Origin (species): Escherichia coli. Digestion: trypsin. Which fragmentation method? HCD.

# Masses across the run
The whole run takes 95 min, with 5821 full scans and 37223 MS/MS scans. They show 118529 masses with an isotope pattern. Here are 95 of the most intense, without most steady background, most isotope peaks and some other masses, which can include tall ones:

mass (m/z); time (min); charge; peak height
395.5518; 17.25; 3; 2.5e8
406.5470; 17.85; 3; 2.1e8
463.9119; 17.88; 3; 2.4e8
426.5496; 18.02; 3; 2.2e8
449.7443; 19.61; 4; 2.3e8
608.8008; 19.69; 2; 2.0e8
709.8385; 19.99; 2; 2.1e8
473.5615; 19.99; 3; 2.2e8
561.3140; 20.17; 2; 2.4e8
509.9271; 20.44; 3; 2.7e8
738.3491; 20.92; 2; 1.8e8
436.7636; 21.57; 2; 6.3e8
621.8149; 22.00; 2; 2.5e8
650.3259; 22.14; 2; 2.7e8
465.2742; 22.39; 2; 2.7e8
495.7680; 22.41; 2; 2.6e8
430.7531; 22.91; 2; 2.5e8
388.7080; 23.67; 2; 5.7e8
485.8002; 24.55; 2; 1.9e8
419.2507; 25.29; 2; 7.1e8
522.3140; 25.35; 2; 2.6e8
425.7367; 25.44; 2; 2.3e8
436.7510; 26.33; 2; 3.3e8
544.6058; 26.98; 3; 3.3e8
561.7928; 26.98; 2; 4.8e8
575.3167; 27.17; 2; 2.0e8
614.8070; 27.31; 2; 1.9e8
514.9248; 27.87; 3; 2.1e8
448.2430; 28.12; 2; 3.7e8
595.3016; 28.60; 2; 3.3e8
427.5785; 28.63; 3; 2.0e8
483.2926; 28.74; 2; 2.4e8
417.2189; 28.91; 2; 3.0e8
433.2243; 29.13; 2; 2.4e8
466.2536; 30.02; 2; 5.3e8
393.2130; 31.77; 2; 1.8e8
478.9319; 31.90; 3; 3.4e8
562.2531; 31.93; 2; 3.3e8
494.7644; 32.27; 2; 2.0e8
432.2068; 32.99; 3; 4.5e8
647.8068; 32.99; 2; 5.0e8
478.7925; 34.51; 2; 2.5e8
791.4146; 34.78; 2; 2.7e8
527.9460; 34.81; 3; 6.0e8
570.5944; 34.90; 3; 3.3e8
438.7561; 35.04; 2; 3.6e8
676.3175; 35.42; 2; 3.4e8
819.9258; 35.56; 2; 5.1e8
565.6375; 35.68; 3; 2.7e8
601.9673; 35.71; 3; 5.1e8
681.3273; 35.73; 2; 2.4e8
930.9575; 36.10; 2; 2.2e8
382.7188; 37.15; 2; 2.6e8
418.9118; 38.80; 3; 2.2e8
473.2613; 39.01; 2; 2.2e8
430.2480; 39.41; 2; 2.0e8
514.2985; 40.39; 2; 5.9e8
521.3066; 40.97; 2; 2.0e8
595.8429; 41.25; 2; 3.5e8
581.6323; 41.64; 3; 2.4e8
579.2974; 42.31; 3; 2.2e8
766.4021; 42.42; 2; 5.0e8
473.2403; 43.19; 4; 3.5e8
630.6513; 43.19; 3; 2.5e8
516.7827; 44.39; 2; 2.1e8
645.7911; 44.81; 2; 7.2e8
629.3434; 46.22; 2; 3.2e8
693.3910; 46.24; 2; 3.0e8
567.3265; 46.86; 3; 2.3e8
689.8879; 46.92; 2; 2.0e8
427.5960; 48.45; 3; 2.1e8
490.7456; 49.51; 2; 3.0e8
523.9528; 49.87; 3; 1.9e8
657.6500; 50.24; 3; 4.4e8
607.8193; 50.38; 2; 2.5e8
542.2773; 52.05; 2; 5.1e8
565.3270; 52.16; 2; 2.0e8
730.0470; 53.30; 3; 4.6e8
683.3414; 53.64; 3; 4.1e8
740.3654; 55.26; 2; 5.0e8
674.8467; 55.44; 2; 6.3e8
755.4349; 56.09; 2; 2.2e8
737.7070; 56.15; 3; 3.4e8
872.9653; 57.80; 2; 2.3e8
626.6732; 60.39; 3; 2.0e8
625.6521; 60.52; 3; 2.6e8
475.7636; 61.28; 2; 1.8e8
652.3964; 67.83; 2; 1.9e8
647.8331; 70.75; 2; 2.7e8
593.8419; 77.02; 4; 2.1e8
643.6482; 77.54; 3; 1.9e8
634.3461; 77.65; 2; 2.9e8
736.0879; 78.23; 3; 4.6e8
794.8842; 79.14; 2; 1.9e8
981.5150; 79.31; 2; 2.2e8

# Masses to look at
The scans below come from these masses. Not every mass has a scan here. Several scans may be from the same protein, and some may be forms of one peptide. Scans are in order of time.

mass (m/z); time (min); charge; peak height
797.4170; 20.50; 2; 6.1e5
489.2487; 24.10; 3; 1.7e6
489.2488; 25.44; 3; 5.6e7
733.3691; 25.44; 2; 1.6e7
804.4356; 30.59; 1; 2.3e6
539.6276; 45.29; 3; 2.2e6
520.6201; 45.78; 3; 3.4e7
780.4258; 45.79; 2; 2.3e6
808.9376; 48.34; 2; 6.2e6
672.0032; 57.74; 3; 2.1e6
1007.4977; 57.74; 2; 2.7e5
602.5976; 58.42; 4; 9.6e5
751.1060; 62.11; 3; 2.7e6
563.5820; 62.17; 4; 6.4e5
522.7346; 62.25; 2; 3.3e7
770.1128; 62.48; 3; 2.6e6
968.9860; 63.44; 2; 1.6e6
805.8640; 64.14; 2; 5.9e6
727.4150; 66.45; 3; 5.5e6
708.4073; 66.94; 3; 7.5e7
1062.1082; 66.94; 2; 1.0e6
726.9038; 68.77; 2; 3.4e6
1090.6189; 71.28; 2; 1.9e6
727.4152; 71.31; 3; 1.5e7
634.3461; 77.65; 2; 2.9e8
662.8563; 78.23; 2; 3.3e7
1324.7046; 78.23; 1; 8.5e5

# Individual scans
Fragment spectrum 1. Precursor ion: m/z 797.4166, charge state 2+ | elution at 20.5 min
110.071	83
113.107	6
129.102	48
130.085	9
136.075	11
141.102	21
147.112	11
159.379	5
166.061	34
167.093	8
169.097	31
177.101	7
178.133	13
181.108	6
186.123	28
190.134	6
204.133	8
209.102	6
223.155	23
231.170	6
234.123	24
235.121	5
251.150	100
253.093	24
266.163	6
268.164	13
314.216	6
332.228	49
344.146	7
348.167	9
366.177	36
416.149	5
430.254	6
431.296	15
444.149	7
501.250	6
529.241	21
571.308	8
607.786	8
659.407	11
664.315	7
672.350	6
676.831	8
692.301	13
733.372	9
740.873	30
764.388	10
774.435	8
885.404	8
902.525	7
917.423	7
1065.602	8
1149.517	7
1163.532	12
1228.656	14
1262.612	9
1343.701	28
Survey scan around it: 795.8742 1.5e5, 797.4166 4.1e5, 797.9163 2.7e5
Peak labels:
  147.112 y1 +K
  332.228 y2 +K(cam)
  431.296 y3 +V
  659.407 y5 +EV
  774.435 y6 +D
  902.525 y7 +K
  1065.602 y8 +Y
  1228.656 y9 +Y
  1343.701 y10 +D
  672.350 y10^2+
  740.873 y11^2+ +H
  251.150 b2 +LH
  366.177 b3 +D
  529.241 b4 +Y
  692.301 b5 +Y
  1163.532 b9
  1262.612 b10 +V
  129.102 y1-18
  130.085 y1-17
  314.216 y2-18
  348.167 b3-18
  917.423 b7-18
  223.155 a2
  253.093 int. HD
  344.146 int. DEV
  110.071 imm. H
  136.075 imm. Y
ID: LHDYYKDEVVK(cam)K (prob. 75%)
From: Large ribosomal subunit protein uL5 (rplE, P62401), if the peptide is right

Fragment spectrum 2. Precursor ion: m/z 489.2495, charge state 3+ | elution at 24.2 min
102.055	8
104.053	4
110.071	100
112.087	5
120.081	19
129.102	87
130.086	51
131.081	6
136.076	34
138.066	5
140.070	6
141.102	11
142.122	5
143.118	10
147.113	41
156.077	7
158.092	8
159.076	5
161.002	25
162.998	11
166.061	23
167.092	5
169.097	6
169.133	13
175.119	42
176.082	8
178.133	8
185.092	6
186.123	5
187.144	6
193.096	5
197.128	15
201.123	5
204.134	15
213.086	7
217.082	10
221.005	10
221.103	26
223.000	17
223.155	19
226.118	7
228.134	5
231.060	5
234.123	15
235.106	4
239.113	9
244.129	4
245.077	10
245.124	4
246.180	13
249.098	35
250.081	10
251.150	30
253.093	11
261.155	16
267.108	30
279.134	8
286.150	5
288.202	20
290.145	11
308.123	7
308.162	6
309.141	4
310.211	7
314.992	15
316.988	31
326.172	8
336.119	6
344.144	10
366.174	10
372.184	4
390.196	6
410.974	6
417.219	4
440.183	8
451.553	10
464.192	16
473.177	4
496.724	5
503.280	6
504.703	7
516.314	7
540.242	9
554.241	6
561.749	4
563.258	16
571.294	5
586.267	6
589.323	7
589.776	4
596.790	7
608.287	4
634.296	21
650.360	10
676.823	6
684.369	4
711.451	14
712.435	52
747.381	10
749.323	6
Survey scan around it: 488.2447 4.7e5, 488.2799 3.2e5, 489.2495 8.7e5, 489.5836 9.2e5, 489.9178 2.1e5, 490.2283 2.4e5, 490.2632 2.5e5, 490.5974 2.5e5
Peak labels:
  147.113 y1 +K
  246.180 y2 +V
  589.323 y5 +DEV
  608.287 y9^2+
  676.823 y10^2+ +H
  451.553 y10^3+
  251.150 b2 +LH
  366.174 b3 +D
  496.724 b7^2+
  129.102 y1-18
  130.086 y1-17
  223.155 a2
  344.144 int. DEV
  102.055 imm. E
  110.071 imm. H
  136.076 imm. Y
ID: LHDYYK(cam)DEVVK (prob. 40%) or LHD(cam)YYKDEVVK (prob. 25%)
The doubt is over which residue is modified.
From: Large ribosomal subunit protein uL5 (rplE, P62401), if the peptide is right

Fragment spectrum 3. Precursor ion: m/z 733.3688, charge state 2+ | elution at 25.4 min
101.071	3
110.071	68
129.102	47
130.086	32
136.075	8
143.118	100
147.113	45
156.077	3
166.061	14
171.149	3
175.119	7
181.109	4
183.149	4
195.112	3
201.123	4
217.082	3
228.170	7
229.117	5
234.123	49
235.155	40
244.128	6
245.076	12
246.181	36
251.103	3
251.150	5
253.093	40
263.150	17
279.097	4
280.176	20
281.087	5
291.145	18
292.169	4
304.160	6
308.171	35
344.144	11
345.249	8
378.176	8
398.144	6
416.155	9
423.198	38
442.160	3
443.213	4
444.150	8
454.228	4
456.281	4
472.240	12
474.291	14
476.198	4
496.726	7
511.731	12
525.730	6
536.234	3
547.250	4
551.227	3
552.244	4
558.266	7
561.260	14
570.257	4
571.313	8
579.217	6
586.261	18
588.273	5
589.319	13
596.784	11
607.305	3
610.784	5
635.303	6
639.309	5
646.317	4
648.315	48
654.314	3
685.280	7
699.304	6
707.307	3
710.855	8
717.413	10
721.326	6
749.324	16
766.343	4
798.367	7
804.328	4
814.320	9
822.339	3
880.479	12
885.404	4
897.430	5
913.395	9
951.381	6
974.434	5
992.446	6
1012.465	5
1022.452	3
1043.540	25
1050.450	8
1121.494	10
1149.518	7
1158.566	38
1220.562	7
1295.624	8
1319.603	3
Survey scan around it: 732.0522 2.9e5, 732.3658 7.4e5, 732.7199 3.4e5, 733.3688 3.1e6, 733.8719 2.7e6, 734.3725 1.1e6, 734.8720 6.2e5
Peak labels:
  147.113 y1 +K
  246.181 y2 +V
  345.249 y3 +V
  474.291 y4 +E
  589.319 y5 +D
  717.413 y6 +K
  880.479 y7 +Y
  1043.540 y8 +Y
  1158.566 y9 +D
  1295.624 y10 +H
  648.315 y10^2+
  308.171 b2 +(cam)-LH
  423.198 b3 +D
  586.261 b4 +Y
  749.324 b5 +Y
  992.446 b7 +KD
  496.726 b7^2+
  1121.494 b8 +E
  1220.562 b9 +V
  610.784 b9^2+
  129.102 y1-18
  130.086 y1-17
  228.170 y2-18
  456.281 y4-18
  571.313 y5-18
  639.309 y10-18^2+
  974.434 b7-18
  552.244 b8-18^2+
  143.118 a1
  280.176 a2
  558.266 a4
  721.326 a5
  201.123 int. EV-28
  217.082 int. DE-28
  229.117 int. EV
  244.128 int. KD
  245.076 int. DE
  251.103 int. DY-28
  253.093 int. HD
  279.097 int. DY
  344.144 int. DEV
  416.155 int. HDY
  442.160 int. DYY
  443.213 int. DEVV
  472.240 int. KDEV
  536.234 int. YKDE
  570.257 int. DYYK
  579.217 int. HDYY
  110.071 imm. H
  136.075 imm. Y
ID: (cam)-LHDYYKDEVVK (prob. 90%)
From: Large ribosomal subunit protein uL5 (rplE, P62401)

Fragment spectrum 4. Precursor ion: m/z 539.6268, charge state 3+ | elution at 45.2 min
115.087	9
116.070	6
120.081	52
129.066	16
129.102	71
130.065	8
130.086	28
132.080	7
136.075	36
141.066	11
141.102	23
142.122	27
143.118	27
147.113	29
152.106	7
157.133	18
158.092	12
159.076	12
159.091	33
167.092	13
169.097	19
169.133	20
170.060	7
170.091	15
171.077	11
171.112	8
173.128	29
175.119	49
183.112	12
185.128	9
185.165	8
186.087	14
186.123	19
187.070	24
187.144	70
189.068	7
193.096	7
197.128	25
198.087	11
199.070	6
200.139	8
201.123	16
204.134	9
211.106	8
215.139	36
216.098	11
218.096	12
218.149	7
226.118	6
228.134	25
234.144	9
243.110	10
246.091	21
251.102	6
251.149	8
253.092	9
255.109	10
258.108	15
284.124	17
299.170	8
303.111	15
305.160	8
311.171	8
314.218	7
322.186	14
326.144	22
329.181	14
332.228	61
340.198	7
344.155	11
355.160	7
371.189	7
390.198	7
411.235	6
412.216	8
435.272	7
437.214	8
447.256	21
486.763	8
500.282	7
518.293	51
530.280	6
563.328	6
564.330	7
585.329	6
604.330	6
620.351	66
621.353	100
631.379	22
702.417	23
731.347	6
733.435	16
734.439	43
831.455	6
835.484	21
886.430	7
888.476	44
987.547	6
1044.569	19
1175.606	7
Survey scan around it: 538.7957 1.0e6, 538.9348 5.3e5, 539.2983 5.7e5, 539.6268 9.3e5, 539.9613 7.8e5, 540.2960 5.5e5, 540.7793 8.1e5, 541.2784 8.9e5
Peak labels:
  147.113 y1 +K
  332.228 y2 +K(cam)
  447.256 y3 +D
  518.293 y4 +A
  631.379 y5 +I
  702.417 y6 +A
  831.455 y7 +E
  888.476 y8 +G
  987.547 y9 +V
  1044.569 y10 +G
  1175.606 y11 +M
  215.139 b2 +IT
  129.102 y1-18
  130.086 y1-17
  314.218 y2-18
  500.282 y4-18
  197.128 b2-18
  187.144 a2
  258.108 int. GEA
  303.111 int. NMG
  311.171 int. TLN-18
  329.181 int. TLN
ID: ITLNMGVGEAIADK(cam)K (prob. 75%)
From: Large ribosomal subunit protein uL5 (rplE, P62401), if the peptide is right

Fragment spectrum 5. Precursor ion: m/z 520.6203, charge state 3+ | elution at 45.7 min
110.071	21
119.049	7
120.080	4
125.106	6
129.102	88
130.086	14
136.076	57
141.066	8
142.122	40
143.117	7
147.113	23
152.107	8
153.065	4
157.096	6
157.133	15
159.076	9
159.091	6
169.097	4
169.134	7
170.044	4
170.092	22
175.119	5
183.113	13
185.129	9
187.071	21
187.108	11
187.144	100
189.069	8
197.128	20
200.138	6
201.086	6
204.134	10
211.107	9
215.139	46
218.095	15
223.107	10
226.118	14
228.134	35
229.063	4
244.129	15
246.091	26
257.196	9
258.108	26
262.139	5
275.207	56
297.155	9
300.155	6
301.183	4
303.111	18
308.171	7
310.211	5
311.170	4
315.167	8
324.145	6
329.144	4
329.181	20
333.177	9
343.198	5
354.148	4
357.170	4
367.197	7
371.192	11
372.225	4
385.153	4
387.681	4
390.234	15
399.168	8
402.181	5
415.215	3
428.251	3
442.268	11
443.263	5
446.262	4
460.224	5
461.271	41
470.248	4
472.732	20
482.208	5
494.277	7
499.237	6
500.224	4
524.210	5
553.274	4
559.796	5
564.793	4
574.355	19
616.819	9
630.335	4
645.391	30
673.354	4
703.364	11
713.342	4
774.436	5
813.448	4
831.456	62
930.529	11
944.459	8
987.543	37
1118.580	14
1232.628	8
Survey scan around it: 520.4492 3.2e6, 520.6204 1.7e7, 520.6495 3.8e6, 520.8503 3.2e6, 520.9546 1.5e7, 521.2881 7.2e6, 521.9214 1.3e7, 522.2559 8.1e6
Peak labels:
  147.113 y1 +K
  275.207 y2 +K
  390.234 y3 +D
  461.271 y4 +A
  574.355 y5 +I
  645.391 y6 +A
  774.436 y7 +E
  831.456 y8 +G
  930.529 y9 +V
  987.543 y10 +G
  494.277 y10^2+
  1118.580 y11 +M
  559.796 y11^2+
  1232.628 y12 +N
  616.819 y12^2+
  673.354 y13^2+ +L
  215.139 b2 +IT
  442.268 b4 +LN
  129.102 y1-18
  130.086 y1-17
  257.196 y2-18
  372.225 y3-18
  187.108 y3-17^2+
  443.263 y4-18
  813.448 y8-18
  197.128 b2-18
  310.211 b3-18
  187.144 a2
  157.096 int. GV
  157.133 int. AI-28
  159.076 int. GE-28
  185.129 int. AI
  187.071 int. GE
  189.069 int. MG
  200.138 int. LN-28
  201.086 int. EA
  218.095 int. NM-28
  228.134 int. LN
  244.129 int. DK
  246.091 int. NM
  258.108 int. GEA
  300.155 int. IAD
  303.111 int. NMG
  311.170 int. TLN-18
  315.167 int. ADK
  329.181 int. TLN
  371.192 int. GEAI
  402.181 int. NMGV
  428.251 int. IADK
  460.224 int. TLNM
ID: ITLNMGVGEAIADKK (prob. 99%)
From: Large ribosomal subunit protein uL5 (rplE, P62401)

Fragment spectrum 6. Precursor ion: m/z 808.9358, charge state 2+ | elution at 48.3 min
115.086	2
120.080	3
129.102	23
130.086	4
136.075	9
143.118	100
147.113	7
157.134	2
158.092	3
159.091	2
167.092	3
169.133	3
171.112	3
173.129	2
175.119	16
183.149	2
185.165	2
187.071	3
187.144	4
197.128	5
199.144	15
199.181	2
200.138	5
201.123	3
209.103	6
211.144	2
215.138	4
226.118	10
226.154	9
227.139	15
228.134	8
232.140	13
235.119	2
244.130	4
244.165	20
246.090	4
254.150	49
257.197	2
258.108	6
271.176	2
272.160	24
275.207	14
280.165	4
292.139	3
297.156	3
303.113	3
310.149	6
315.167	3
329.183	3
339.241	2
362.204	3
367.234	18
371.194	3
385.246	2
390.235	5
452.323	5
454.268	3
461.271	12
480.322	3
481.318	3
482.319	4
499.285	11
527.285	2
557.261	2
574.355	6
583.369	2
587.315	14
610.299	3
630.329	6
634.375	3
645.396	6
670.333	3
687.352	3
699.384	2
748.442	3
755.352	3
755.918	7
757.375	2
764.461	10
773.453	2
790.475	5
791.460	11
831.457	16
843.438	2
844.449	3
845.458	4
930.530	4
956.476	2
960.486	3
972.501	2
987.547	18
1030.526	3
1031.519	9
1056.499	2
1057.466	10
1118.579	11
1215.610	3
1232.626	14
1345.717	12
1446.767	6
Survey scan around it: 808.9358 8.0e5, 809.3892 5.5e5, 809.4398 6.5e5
Compared with scan 5, the neutral mass is about 57.02 Da heavier. Recurring here: scan 5's y4, y5, y6, y8, y9, y10, y11 and y12. Shifted by that mass: scan 5's b2 to 272.160, b4 to 499.285.
Peak labels:
  147.113 y1 +K
  275.207 y2 +K
  390.235 y3 +D
  461.271 y4 +A
  574.355 y5 +I
  645.396 y6 +A
  831.457 y8 +GE
  930.530 y9 +V
  987.547 y10 +G
  1118.579 y11 +M
  1232.626 y12 +N
  1345.717 y13 +L
  1446.767 y14 +T
  171.112 b1 +(cam)-I
  272.160 b2 +T
  385.246 b3 +L
  499.285 b4 +N
  630.329 b5 +M
  687.352 b6 +G
  843.438 b8 +VG
  129.102 y1-18
  130.086 y1-17
  257.197 y2-18
  1215.610 y12-17
  254.150 b2-18
  367.234 b3-18
  670.333 b6-17
  143.118 a1
  244.165 a2
  187.071 int. GE
  187.144 int. TL-28
  197.128 int. TL-18
  200.138 int. LN-28
  215.138 int. TL
  228.134 int. LN
  244.130 int. DK
  246.090 int. NM
  258.108 int. GEA
  303.113 int. NMG
  315.167 int. ADK
  329.183 int. TLN
  371.194 int. GEAI
ID: (cam)-ITLNMGVGEAIADKK (prob. 90%)
From: Large ribosomal subunit protein uL5 (rplE, P62401)

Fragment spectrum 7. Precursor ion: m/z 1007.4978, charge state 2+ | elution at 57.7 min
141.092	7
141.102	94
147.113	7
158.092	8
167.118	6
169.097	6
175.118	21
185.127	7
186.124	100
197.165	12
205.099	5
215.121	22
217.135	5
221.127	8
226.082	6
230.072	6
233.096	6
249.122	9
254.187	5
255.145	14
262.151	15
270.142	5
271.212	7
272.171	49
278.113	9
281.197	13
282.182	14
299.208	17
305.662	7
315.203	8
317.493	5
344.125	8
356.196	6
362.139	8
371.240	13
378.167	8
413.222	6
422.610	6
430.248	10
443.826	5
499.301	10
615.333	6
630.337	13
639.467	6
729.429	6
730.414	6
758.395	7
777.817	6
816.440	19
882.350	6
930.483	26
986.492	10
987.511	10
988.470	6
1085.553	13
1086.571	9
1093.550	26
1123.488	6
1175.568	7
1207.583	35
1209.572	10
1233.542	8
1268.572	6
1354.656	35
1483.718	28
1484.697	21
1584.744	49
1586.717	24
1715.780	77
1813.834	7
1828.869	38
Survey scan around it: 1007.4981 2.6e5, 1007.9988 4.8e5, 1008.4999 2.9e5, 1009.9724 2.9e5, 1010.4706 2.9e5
Peak labels:
  175.118 y1 +R
  272.171 y2 +P
  371.240 y3 +V
  499.301 y4 +Q
  630.337 y5 +M
  816.440 y7 +SV
  930.483 y8 +N
  1093.550 y9 +Y
  1207.583 y10 +N
  1354.656 y11 +F
  1483.718 y12 +E
  1584.744 y13 +T
  1715.780 y14 +M
  1828.869 y15 +L
  186.124 b1 +(cam)-K
  299.208 b2 +L
  430.248 b3 +M
  158.092 y1-17
  255.145 y2-17
  281.197 b2-18
  282.182 b2-17
  413.222 b3-17
  1268.572 b10-17
  271.212 a2
  205.099 int. MT-28
  233.096 int. MT
  278.113 int. NY
  344.125 int. MTE-18
  362.139 int. MTE
  378.167 int. TEF
ID: (cam)-KLMTEFNYNSVMQVPR (prob. 90%)
From: Large ribosomal subunit protein uL5 (rplE, P62401)

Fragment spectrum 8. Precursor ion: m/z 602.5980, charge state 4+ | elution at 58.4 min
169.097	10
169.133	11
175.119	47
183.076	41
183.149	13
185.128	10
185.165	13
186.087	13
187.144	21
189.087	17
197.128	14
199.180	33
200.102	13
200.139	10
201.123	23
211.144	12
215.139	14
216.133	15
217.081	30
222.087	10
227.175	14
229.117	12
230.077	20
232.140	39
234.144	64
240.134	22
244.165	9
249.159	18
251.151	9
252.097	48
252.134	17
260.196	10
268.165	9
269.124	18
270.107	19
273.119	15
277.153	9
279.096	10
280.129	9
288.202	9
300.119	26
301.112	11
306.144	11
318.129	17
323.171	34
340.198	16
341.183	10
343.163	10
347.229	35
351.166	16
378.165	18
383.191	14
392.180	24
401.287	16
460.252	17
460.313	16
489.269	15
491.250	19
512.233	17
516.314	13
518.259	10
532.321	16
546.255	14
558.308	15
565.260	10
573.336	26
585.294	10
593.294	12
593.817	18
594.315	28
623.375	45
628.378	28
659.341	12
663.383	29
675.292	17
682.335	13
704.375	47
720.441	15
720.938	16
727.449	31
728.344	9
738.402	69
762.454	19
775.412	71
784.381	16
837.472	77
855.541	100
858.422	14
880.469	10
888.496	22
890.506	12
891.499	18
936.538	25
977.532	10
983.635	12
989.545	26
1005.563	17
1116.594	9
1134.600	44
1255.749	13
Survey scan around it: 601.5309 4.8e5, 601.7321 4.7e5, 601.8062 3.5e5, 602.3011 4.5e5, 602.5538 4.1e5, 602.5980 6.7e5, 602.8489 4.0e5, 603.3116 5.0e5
Peak labels:
  175.119 y1 +R
  532.321 y4 +TK(cam)A
  855.541 y7 +PLI
  983.635 y8 +K
  1255.749 y11 +SGQ
  628.378 y11^2+
  720.441 y13^2+ +AI
  227.175 b2 +LL
  784.381 b8
  199.180 a2
  720.938 y13^2+ isotope
ID: LLDNAAADLAAISGQKPLITK(cam)AR (prob. 35%)
From: Large ribosomal subunit protein uL5 (rplE, P62401), if the peptide is right

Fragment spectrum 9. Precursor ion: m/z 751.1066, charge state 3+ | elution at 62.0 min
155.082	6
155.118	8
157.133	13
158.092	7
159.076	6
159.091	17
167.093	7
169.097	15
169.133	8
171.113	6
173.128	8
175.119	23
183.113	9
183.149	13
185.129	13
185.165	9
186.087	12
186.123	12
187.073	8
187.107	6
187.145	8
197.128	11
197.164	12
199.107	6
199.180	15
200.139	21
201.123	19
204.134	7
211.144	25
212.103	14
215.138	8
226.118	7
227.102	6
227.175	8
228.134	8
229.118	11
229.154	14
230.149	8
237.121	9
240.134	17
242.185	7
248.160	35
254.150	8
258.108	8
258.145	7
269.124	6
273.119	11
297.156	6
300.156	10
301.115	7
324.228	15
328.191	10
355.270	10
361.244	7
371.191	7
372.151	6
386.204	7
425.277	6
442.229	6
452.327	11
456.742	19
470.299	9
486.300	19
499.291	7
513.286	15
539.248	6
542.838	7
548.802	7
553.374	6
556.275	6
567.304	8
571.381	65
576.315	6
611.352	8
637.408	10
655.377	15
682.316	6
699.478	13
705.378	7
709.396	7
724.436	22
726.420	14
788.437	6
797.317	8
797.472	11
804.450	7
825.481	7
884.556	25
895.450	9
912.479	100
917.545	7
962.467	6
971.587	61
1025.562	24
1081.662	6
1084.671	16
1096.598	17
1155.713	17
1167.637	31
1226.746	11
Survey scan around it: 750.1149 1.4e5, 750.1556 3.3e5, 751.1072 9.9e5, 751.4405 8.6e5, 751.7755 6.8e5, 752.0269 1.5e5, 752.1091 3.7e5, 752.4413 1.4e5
Peak labels:
  248.160 y2 +TK
  361.244 y3 +I
  571.381 y5 +PL
  699.478 y6 +K
  884.556 y8 +GQ
  971.587 y9 +S
  486.300 y9^2+
  1084.671 y10 +I
  542.838 y10^2+
  1155.713 y11 +A
  1226.746 y12 +A
  242.185 b2 +KL
  355.270 b3 +L
  470.299 b4 +D
  655.377 b6 +NA
  328.191 b6^2+
  726.420 b7 +A
  912.479 b9 +AD
  456.742 b9^2+
  1025.562 b10 +L
  513.286 b10^2+
  1096.598 b11 +A
  548.802 b11^2+
  1167.637 b12 +A
  230.149 y2-18
  229.154 y4-17^2+
  553.374 y5-18
  825.481 y17-18^2+
  169.133 b3-18^2+
  895.450 b9-17
  157.133 int. LA-28
  158.092 int. NA-28
  159.076 int. AD-28
  173.128 int. IS-28
  183.113 int. IS-18
  183.149 int. PL-28
  185.129 int. LA
  186.087 int. NA
  187.073 int. AD
  187.145 int. IT-28
  197.128 int. IT-18
  199.180 int. LL-28
  201.123 int. IS
  211.144 int. PL
  215.138 int. IT
  227.175 int. LL
  229.118 int. LD
  240.134 int. ISG-18
  258.108 int. AAD
  258.145 int. ISG
  273.119 int. SGQ
  300.156 int. ADL
  301.115 int. DNA
  324.228 int. PLI
  371.191 int. AADL
  372.151 int. DNAA
  386.204 int. ISGQ
  425.277 int. PLIT
ID: KLLDNAAADLAAISGQKPLITK (prob. 99%)
From: Large ribosomal subunit protein uL5 (rplE, P62401)

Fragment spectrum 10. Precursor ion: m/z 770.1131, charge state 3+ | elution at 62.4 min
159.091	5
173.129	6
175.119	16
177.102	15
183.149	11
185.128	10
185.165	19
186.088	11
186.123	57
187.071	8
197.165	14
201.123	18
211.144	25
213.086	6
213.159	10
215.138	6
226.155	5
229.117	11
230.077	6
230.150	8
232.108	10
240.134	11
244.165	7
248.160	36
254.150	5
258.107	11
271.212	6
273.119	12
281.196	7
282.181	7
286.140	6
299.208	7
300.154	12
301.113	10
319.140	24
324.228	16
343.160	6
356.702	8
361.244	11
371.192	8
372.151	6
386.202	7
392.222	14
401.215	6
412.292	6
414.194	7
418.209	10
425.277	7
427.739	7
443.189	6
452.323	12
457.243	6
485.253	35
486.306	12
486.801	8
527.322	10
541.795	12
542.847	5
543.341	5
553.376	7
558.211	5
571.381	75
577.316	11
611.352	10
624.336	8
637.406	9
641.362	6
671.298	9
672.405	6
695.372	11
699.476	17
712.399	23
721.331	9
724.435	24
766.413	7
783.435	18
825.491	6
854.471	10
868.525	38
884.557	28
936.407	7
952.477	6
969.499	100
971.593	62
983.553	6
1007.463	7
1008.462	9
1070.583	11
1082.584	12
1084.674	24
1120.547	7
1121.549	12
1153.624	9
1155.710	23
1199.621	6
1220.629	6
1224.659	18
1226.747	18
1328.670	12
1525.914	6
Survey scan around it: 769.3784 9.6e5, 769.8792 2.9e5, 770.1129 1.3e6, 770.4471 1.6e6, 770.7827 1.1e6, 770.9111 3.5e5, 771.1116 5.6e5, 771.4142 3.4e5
Relative to scan 9, this peptide measures about 57.02 Da heavier. The peaks in common include that scan's y3, y5, y6, y8, y9, y10, y11 and y12. Moved by the same mass, divided by the ion's charge: that scan's b2 to 299.208, b3 to 412.292, b4 to 527.322, b6 to 712.399, b6^2+ to 356.702.
Peak labels:
  248.160 y2 +TK
  361.244 y3 +I
  571.381 y5 +PL
  699.476 y6 +K
  884.557 y8 +GQ
  971.593 y9 +S
  1084.674 y10 +I
  1155.710 y11 +A
  1226.747 y12 +A
  186.123 b1 +(cam)-K
  299.208 b2 +L
  412.292 b3 +L
  527.322 b4 +D
  641.362 b5 +N
  712.399 b6 +A
  356.702 b6^2+
  783.435 b7 +A
  392.222 b7^2+
  854.471 b8 +A
  427.739 b8^2+
  969.499 b9 +D
  485.253 b9^2+
  1082.584 b10 +L
  541.795 b10^2+
  1153.624 b11 +A
  577.316 b11^2+
  1224.659 b12 +A
  230.150 y2-18
  553.376 y5-18
  825.491 y17-18^2+
  281.196 b2-18
  282.181 b2-17
  624.336 b5-17
  695.372 b6-17
  766.413 b7-17
  952.477 b9-17
  271.212 a2
  173.129 int. IS-28
  183.149 int. PL-28
  185.128 int. LA
  186.088 int. NA
  187.071 int. AD
  201.123 int. IS
  211.144 int. PL
  215.138 int. IT
  226.155 int. KP
  229.117 int. LD
  230.077 int. DN
  258.107 int. AAD
  273.119 int. SGQ
  300.154 int. ADL
  301.113 int. DNA
  324.228 int. PLI
  343.160 int. LDN
  371.192 int. AADL
  372.151 int. DNAA
  386.202 int. ISGQ
  401.215 int. SGQK
  425.277 int. PLIT
  452.323 int. KPLI
ID: (cam)-KLLDNAAADLAAISGQKPLITK (prob. 55%) or K(cam)LLDNAAADLAAISGQKPLITK (prob. 35%)
The doubt is over which residue is modified.
From: Large ribosomal subunit protein uL5 (rplE, P62401)

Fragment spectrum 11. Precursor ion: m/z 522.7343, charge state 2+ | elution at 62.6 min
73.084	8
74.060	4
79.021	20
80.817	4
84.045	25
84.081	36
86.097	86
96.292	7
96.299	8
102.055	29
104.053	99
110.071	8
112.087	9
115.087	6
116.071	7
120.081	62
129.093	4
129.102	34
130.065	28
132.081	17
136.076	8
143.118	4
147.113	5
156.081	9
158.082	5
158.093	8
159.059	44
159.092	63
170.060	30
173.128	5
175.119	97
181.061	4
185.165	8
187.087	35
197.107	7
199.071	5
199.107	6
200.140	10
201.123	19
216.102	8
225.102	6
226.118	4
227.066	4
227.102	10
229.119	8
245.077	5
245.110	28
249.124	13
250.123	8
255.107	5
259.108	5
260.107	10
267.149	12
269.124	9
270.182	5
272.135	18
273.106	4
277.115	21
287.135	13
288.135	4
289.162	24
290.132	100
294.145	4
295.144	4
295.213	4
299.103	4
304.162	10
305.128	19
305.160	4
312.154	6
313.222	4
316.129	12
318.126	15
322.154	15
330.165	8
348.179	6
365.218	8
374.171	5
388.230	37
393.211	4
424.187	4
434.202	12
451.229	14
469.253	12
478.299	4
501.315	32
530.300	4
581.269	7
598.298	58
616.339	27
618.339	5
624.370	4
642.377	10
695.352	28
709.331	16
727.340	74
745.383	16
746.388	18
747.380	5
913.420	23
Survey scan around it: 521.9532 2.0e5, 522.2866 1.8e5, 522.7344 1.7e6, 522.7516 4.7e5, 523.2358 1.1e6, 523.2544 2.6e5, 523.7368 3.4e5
Peak labels:
  175.119 y1 +R
  304.162 y2 +E
  451.229 y3 +F
  598.298 y4 +F
  727.340 y5 +E
  913.420 y6 +W
  318.126 b2 +MW
  158.093 y1-17
  287.135 y2-17
  434.202 y3-17
  581.269 y4-17
  709.331 y5-18
  290.132 a2
  424.187 int. EFF
  84.045 imm. E-18
  102.055 imm. E
  104.053 imm. M
  112.087 imm. R-17
  120.081 imm. F
  159.092 imm. W
ID: MWEFFER (prob. 99%)
From: Large ribosomal subunit protein uL5 (rplE, P62401)

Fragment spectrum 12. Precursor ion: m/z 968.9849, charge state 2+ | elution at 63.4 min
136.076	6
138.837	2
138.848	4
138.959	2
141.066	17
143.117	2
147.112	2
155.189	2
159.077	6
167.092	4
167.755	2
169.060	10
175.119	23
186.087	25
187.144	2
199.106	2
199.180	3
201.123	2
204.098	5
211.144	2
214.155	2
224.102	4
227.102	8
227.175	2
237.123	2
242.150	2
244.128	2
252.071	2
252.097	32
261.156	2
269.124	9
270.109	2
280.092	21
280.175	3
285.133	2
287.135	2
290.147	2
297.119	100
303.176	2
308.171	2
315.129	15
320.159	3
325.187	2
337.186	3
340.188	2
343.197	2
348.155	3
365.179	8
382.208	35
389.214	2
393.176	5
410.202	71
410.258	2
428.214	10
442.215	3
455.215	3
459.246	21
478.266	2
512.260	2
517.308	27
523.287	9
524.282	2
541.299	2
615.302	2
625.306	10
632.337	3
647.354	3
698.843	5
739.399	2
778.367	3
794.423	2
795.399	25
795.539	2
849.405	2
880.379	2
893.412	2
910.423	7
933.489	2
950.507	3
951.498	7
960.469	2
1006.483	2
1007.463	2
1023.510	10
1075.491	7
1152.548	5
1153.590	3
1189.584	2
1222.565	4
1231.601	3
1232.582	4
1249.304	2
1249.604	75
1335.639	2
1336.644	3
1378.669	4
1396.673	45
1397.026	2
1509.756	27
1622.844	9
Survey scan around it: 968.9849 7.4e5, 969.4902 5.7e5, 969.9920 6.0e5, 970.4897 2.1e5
Peak labels:
  175.119 y1 +R
  290.147 y2 +D
  389.214 y3 +V
  517.308 y4 +K
  632.337 y5 +D
  795.399 y6 +Y
  910.423 y7 +D
  1023.510 y8 +I
  512.260 y8^2+
  1152.548 y9 +E
  1249.604 y10 +P
  625.306 y10^2+
  1396.673 y11 +F
  698.843 y11^2+
  1509.756 y12 +I
  1622.844 y13 +I
  315.129 b2 +E(cam)Q
  428.214 b3 +I
  541.299 b4 +I
  778.367 y6-17
  1006.483 y8-17
  1231.601 y10-18
  1232.582 y10-17
  1378.669 y11-18
  297.119 b2-18
  410.202 b3-18
  523.287 b4-18
  159.077 a1
  287.135 a2
  960.469 prec-17^2+
  199.106 int. PE-28
  199.180 int. II-28
  214.155 int. QI-28
  227.102 int. PE
  227.175 int. II
  242.150 int. QI
  244.128 int. DK
  340.188 int. PEI
  343.197 int. DKV
  455.215 int. PEID
  136.076 imm. Y
ID: E(cam)QIIFPEIDYDKVDR (prob. 45%) or (cam)-EQIIFPEIDYDKVDR (prob. 20%)
The doubt is over which residue is modified.
From: Large ribosomal subunit protein uL5 (rplE, P62401), if the peptide is right

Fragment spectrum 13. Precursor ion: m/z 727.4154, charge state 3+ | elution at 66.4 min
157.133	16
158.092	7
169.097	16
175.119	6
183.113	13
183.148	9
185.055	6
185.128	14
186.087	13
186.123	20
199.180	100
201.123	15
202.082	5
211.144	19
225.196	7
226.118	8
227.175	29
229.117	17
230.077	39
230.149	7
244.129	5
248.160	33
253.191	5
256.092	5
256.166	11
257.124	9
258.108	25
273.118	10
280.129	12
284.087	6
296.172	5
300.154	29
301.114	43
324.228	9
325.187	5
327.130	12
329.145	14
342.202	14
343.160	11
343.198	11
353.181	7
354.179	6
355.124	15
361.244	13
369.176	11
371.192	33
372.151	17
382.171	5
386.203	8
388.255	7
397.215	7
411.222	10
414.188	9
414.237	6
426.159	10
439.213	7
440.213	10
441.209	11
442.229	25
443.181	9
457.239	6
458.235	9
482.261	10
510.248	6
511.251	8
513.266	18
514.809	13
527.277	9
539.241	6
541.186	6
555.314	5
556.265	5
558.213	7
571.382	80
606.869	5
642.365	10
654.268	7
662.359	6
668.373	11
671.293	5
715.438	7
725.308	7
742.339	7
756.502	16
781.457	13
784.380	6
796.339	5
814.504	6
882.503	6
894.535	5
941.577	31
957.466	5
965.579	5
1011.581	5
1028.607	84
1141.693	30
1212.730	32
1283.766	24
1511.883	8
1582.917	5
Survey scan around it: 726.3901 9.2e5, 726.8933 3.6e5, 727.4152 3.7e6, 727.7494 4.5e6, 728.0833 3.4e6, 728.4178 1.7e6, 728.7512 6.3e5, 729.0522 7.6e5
Against scan 9, this peptide measures about 71.07 Da lighter. Shared peaks include that scan's y2, y3 and y5.
Peak labels:
  248.160 y2 +TK
  361.244 y3 +I
  571.382 y5 +PL
  756.502 y6 +K(cam)
  941.577 y8 +GQ
  1028.607 y9 +S
  514.809 y9^2+
  1141.693 y10 +I
  1212.730 y11 +A
  606.869 y11^2+
  1283.766 y12 +A
  1511.883 y14 +DL
  1582.917 y15 +A
  227.175 b2 +LL
  342.202 b3 +D
  527.277 b5 +NA
  784.380 b8 +AAD
  230.149 y2-18
  1011.581 y9-17
  199.180 a2
  256.166 int. LAA
  257.124 int. NAA
  258.108 int. AAD
  273.118 int. SGQ
  300.154 int. ADL
  301.114 int. DNA
  324.228 int. PLI
  329.145 int. AAAD
  343.160 int. LDN
  343.198 int. AAIS
  371.192 int. AADL
  372.151 int. DNAA
  386.203 int. ISGQ
  458.235 int. SGQK(cam)
ID: LLDNAAADLAAISGQK(cam)PLITK (prob. 90%)
From: Large ribosomal subunit protein uL5 (rplE, P62401)

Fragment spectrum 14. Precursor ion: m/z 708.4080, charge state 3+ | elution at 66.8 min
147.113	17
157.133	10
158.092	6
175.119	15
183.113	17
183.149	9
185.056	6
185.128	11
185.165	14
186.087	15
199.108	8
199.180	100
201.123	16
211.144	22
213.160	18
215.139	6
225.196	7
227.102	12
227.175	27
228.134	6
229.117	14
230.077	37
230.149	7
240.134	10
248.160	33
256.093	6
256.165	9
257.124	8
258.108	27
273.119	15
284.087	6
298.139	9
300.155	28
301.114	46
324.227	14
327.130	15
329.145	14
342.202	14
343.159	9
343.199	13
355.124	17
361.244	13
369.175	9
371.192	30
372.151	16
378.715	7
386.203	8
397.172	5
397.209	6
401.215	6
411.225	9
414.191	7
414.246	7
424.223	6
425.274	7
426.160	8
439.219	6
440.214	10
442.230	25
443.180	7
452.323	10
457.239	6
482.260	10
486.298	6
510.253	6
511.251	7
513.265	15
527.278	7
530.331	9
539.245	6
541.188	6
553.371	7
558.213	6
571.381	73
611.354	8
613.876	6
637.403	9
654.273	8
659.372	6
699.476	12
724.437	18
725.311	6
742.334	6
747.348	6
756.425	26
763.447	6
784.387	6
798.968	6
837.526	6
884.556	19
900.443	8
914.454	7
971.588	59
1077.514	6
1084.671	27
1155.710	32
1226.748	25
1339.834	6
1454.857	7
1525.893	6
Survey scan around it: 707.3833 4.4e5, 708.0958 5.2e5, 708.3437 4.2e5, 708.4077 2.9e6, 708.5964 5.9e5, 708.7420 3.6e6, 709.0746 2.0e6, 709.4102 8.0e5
Against scan 13, the neutral mass is about 57.02 Da lighter. Recurring here: that scan's b2, b3, b5, b8, y2, y3 and y5. Shifted by that mass, divided by the ion's charge: scan 13's y6 to 699.476, y8 to 884.556, y9 to 971.588, y9^2+ to 486.298, y10 to 1084.671.
Peak labels:
  147.113 y1 +K
  248.160 y2 +T
  361.244 y3 +I
  571.381 y5 +PL
  699.476 y6 +K
  884.556 y8 +GQ
  971.588 y9 +S
  486.298 y9^2+
  1084.671 y10 +I
  1155.710 y11 +A
  1226.748 y12 +A
  613.876 y12^2+
  1339.834 y13 +L
  1454.857 y14 +D
  1525.893 y15 +A
  763.447 y15^2+
  798.968 y16^2+ +A
  227.175 b2 +LL
  342.202 b3 +D
  527.278 b5 +NA
  784.387 b8 +AAD
  230.149 y2-18
  553.371 y5-18
  439.219 b4-17
  510.253 b5-17
  199.180 a2
  256.165 int. LAA
  257.124 int. NAA
  258.108 int. AAD
  273.119 int. SGQ
  300.155 int. ADL
  301.114 int. DNA
  324.227 int. PLI
  329.145 int. AAAD
  343.159 int. LDN
  343.199 int. AAIS
  371.192 int. AADL
  372.151 int. DNAA
  386.203 int. ISGQ
  401.215 int. SGQK
  425.274 int. PLIT
  452.323 int. KPLI
ID: LLDNAAADLAAISGQKPLITK (prob. 99%)
From: Large ribosomal subunit protein uL5 (rplE, P62401)

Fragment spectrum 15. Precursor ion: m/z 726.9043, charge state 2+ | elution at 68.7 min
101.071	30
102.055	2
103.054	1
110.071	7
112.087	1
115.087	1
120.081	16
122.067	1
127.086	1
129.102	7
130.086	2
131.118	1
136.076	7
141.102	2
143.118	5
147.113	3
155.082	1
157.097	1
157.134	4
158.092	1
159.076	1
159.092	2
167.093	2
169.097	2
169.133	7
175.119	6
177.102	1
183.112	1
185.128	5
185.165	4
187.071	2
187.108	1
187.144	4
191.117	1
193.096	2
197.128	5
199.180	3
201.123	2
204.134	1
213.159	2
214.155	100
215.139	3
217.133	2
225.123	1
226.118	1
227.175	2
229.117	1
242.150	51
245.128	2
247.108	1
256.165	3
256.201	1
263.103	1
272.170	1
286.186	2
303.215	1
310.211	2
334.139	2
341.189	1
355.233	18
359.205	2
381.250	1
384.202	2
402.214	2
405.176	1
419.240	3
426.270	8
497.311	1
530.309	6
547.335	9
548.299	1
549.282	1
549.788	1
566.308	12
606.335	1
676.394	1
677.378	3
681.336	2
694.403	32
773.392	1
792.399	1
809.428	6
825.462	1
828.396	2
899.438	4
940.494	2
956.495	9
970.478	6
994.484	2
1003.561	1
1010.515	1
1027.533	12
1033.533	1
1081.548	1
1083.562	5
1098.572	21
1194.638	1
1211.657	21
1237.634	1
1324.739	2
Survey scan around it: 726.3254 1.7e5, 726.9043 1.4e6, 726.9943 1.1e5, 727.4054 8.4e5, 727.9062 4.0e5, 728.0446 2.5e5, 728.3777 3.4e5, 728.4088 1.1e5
Peak labels:
  147.113 y1 +K
  303.215 y2 +R
  547.335 y4 +PF
  694.403 y5 +F
  809.428 y6 +D
  956.495 y7 +F
  1027.533 y8 +A
  1098.572 y9 +A
  549.788 y9^2+
  1211.657 y10 +L
  606.335 y10^2+
  1324.739 y11 +L
  242.150 b2 +(cam)-AL
  355.233 b3 +L
  426.270 b4 +A
  497.311 b5 +A
  129.102 y1-18
  130.086 y1-17
  286.186 y2-17
  530.309 y4-17
  677.378 y5-17
  792.399 y6-17
  1010.515 y8-17
  1081.548 y9-17
  1194.638 y10-17
  101.071 a1
  214.155 a2
  157.134 int. LA-28
  185.128 int. LA
  199.180 int. LL-28
  217.133 int. FP-28
  227.175 int. LL
  245.128 int. FP
  256.165 int. LAA
  263.103 int. FD
  334.139 int. AFD
  405.176 int. AAFD
  548.299 int. FPFR
  112.087 imm. R-17
  120.081 imm. F
ID: (cam)-ALLAAFDFPFRK (prob. 85%)
From: Large ribosomal subunit protein uL5 (rplE, P62401)

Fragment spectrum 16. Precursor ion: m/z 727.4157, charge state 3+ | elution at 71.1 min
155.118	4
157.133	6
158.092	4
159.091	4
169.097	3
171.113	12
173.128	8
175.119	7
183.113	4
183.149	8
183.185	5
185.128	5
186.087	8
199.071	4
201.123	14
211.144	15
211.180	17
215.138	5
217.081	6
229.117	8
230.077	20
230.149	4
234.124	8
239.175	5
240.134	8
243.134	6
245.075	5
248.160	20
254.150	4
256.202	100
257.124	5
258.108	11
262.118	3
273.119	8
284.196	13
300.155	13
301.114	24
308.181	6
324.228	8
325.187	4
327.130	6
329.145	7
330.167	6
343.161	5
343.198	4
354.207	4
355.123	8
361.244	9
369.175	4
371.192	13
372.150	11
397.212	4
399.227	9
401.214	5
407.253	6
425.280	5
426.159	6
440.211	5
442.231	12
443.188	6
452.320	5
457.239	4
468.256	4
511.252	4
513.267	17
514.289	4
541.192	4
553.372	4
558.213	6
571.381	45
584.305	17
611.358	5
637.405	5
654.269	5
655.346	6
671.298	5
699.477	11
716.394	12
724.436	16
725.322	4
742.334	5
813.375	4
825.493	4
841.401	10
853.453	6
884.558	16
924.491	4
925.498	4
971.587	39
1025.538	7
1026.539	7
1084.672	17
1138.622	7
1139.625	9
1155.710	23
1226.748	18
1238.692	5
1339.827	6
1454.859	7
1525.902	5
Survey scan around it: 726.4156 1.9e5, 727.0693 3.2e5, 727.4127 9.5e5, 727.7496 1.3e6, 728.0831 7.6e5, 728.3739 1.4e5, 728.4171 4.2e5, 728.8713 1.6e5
Same precursor as scan 13, but 5 min later. A modification may sit on another residue here, which would move the fragments between the two sites. The peaks in common include that scan's y2, y3 and y5.
Peak labels:
  248.160 y2 +TK
  361.244 y3 +I
  571.381 y5 +PL
  699.477 y6 +K
  884.558 y8 +GQ
  971.587 y9 +S
  1084.672 y10 +I
  1155.710 y11 +A
  1226.748 y12 +A
  1339.827 y13 +L
  1454.859 y14 +D
  1525.902 y15 +A
  171.113 b1 +(cam)-L
  284.196 b2 +L
  399.227 b3 +D
  513.267 b4 +N
  584.305 b5 +A
  655.346 b6 +A
  841.401 b8 +AD
  230.149 y2-18
  553.372 y5-18
  256.202 a2
  157.133 int. LA-28
  158.092 int. NA-28
  173.128 int. IS-28
  183.113 int. IS-18
  183.149 int. PL-28
  185.128 int. LA
  186.087 int. NA
  201.123 int. IS
  211.144 int. PL
  215.138 int. IT
  229.117 int. LD
  230.077 int. DN
  257.124 int. NAA
  258.108 int. AAD
  273.119 int. SGQ
  300.155 int. ADL
  301.114 int. DNA
  324.228 int. PLI
  329.145 int. AAAD
  343.161 int. LDN
  343.198 int. AAIS
  371.192 int. AADL
  372.150 int. DNAA
  401.214 int. SGQK
  452.320 int. KPLI
ID: (cam)-LLDNAAADLAAISGQKPLITK (prob. 90%)
From: Large ribosomal subunit protein uL5 (rplE, P62401)

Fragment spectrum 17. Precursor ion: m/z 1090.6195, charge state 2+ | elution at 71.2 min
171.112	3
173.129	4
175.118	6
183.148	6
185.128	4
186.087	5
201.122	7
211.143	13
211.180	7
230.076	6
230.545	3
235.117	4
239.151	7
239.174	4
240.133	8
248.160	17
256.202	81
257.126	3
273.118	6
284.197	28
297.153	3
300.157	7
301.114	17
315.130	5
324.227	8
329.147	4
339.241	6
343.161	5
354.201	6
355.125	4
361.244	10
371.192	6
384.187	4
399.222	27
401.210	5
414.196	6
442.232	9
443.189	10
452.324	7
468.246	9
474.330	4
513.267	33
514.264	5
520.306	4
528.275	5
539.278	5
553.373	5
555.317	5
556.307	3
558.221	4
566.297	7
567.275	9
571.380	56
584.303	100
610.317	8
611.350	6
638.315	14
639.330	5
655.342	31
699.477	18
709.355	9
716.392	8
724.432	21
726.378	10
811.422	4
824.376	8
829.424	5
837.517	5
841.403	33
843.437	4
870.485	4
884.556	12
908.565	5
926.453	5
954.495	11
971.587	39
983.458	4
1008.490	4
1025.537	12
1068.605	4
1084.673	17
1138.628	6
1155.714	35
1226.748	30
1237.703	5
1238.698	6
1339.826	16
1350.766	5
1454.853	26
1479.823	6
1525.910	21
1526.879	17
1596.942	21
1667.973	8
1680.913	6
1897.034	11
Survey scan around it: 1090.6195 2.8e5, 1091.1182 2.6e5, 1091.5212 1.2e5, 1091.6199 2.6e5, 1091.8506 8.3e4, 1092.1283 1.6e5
Same neutral mass as scan 13, at another charge, but 5 min later. A modification may sit on another residue here, which would move the fragments between the two sites. Shared peaks include scan 13's y2, y3 and y5.
Peak labels:
  248.160 y2 +TK
  361.244 y3 +I
  474.330 y4 +L
  571.380 y5 +P
  699.477 y6 +K
  884.556 y8 +GQ
  971.587 y9 +S
  1084.673 y10 +I
  1155.714 y11 +A
  1226.748 y12 +A
  1339.826 y13 +L
  1454.853 y14 +D
  1525.910 y15 +A
  1596.942 y16 +A
  1667.973 y17 +A
  1897.034 y19 +DN
  171.112 b1 +(cam)-L
  284.197 b2 +L
  399.222 b3 +D
  513.267 b4 +N
  584.303 b5 +A
  655.342 b6 +A
  726.378 b7 +A
  841.403 b8 +D
  954.495 b9 +L
  1025.537 b10 +A
  553.373 y5-18
  566.297 b5-18
  567.275 b5-17
  638.315 b6-17
  709.355 b7-17
  824.376 b8-17
  1008.490 b10-17
  256.202 a2
  556.307 a5
  173.129 int. IS-28
  183.148 int. PL-28
  185.128 int. LA
  186.087 int. NA
  201.122 int. IS
  211.143 int. PL
  230.076 int. DN
  257.126 int. NAA
  273.118 int. SGQ
  300.157 int. ADL
  301.114 int. DNA
  324.227 int. PLI
  329.147 int. AAAD
  339.241 int. KPL
  343.161 int. LDN
  371.192 int. AADL
  414.196 int. LDNA
  452.324 int. KPLI
ID: (cam)-LLDNAAADLAAISGQKPLITK (prob. 80%)
From: Large ribosomal subunit protein uL5 (rplE, P62401), if the peptide is right

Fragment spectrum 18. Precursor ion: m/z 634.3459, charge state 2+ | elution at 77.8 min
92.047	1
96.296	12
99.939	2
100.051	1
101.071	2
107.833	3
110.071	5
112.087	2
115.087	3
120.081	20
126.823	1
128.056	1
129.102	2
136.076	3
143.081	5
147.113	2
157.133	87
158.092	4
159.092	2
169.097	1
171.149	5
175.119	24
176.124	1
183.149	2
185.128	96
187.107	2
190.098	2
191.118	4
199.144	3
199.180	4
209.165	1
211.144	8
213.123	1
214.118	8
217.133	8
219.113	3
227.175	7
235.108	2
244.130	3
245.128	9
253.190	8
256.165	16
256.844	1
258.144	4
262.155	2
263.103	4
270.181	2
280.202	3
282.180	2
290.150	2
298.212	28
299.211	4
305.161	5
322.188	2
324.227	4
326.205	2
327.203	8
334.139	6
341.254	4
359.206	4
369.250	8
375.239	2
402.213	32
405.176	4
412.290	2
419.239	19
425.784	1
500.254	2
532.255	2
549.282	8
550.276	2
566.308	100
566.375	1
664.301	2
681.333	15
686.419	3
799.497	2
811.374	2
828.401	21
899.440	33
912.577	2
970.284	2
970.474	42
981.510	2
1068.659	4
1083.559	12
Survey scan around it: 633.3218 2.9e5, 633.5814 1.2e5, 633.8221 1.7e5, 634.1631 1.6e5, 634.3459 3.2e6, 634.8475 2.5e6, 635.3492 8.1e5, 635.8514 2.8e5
Peak labels:
  175.119 y1 +R
  322.188 y2 +F
  419.239 y3 +P
  566.308 y4 +F
  681.333 y5 +D
  828.401 y6 +F
  899.440 y7 +A
  970.474 y8 +A
  1083.559 y9 +L
  185.128 b2 +AL
  298.212 b3 +L
  369.250 b4 +A
  158.092 y1-17
  305.161 y2-17
  402.213 y3-17
  549.282 y4-17
  664.301 y5-17
  811.374 y6-17
  280.202 b3-18
  157.133 a2
  341.254 a4
  115.087 int. AA-28
  143.081 int. AA
  191.118 int. AF-28
  199.180 int. LL-28
  217.133 int. FP-28
  219.113 int. AF
  227.175 int. LL
  235.108 int. FD-28
  245.128 int. FP
  256.165 int. LAA
  263.103 int. FD
  290.150 int. AAF
  334.139 int. AFD
  405.176 int. AAFD
  112.087 imm. R-17
  120.081 imm. F
  176.124 y1 isotope
ID: ALLAAFDFPFR (prob. 99%)
From: Large ribosomal subunit protein uL5 (rplE, P62401)

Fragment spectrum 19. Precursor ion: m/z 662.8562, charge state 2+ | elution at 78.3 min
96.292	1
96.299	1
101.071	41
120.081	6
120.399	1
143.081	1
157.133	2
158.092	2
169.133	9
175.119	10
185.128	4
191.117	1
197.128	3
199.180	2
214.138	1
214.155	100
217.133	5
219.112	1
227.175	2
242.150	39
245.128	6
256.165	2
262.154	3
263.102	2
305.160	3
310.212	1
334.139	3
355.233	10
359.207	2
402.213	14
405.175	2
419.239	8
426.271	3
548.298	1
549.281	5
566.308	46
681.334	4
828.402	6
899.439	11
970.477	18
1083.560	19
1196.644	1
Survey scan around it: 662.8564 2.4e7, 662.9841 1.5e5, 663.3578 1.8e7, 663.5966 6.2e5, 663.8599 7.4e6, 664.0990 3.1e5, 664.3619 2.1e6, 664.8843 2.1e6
Relative to scan 18, this peptide measures about 57.02 Da heavier. Recurring here: scan 18's y1, y3, y4, y5, y6, y7, y8 and y9. Moved by the same mass: scan 18's b2 to 242.150, b3 to 355.233, b4 to 426.271.
Peak labels:
  175.119 y1 +R
  419.239 y3 +PF
  566.308 y4 +F
  681.334 y5 +D
  828.402 y6 +F
  899.439 y7 +A
  970.477 y8 +A
  1083.560 y9 +L
  1196.644 y10 +L
  242.150 b2 +(cam)-AL
  355.233 b3 +L
  426.271 b4 +A
  158.092 y1-17
  305.160 y2-17
  402.213 y3-17
  548.298 y4-18
  549.281 y4-17
  101.071 a1
  214.155 a2
  143.081 int. AA
  157.133 int. LA-28
  185.128 int. LA
  191.117 int. AF-28
  199.180 int. LL-28
  217.133 int. FP-28
  219.112 int. AF
  227.175 int. LL
  245.128 int. FP
  256.165 int. LAA
  263.102 int. FD
  334.139 int. AFD
  405.175 int. AAFD
  120.081 imm. F
ID: (cam)-ALLAAFDFPFR (prob. 90%)
From: Large ribosomal subunit protein uL5 (rplE, P62401)

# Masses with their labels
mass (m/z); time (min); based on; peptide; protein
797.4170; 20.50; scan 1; LHDYYKDEVVK(cam)K (uncertain); rplE, if the peptide is right
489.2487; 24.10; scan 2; LHDYYK(cam)DEVVK (only a guess); rplE, if the peptide is right
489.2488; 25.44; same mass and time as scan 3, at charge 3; (cam)-LHDYYKDEVVK; rplE
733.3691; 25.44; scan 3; (cam)-LHDYYKDEVVK; rplE
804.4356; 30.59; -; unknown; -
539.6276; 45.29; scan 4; ITLNMGVGEAIADK(cam)K (uncertain); rplE, if the peptide is right
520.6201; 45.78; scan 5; ITLNMGVGEAIADKK; rplE
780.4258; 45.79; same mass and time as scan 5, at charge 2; ITLNMGVGEAIADKK; rplE
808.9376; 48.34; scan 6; (cam)-ITLNMGVGEAIADKK; rplE
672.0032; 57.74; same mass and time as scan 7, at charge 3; (cam)-KLMTEFNYNSVMQVPR; rplE
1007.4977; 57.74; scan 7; (cam)-KLMTEFNYNSVMQVPR; rplE
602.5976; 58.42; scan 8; LLDNAAADLAAISGQKPLITK(cam)AR (only a guess); rplE, if the peptide is right
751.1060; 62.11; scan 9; KLLDNAAADLAAISGQKPLITK; rplE
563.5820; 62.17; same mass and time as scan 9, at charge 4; KLLDNAAADLAAISGQKPLITK; rplE
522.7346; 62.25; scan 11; MWEFFER; rplE
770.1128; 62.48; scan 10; (cam)-KLLDNAAADLAAISGQKPLITK (site uncertain); rplE
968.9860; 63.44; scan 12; E(cam)QIIFPEIDYDKVDR (only a guess); rplE, if the peptide is right
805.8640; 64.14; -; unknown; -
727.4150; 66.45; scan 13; LLDNAAADLAAISGQK(cam)PLITK; rplE
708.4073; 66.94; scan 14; LLDNAAADLAAISGQKPLITK; rplE
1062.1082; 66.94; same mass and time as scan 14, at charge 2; LLDNAAADLAAISGQKPLITK; rplE
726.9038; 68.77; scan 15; (cam)-ALLAAFDFPFRK; rplE
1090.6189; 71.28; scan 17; (cam)-LLDNAAADLAAISGQKPLITK (uncertain); rplE, if the peptide is right
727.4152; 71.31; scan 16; (cam)-LLDNAAADLAAISGQKPLITK; rplE
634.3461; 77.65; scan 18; ALLAAFDFPFR; rplE
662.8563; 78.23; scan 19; (cam)-ALLAAFDFPFR; rplE
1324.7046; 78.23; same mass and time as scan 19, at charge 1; (cam)-ALLAAFDFPFR; rplE

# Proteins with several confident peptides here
- Scans 3, 5, 6, 7, 9, 10, 11, 13, 14, 15, 16, 18 and 19: 8 peptides of Large ribosomal subunit protein uL5 (rplE, P62401). These scans cover residues 4-30, 34-69, 96-102 and 168-179 of its 179 residues. Scans 1, 2, 4, 8, 12 and 17 may belong here too.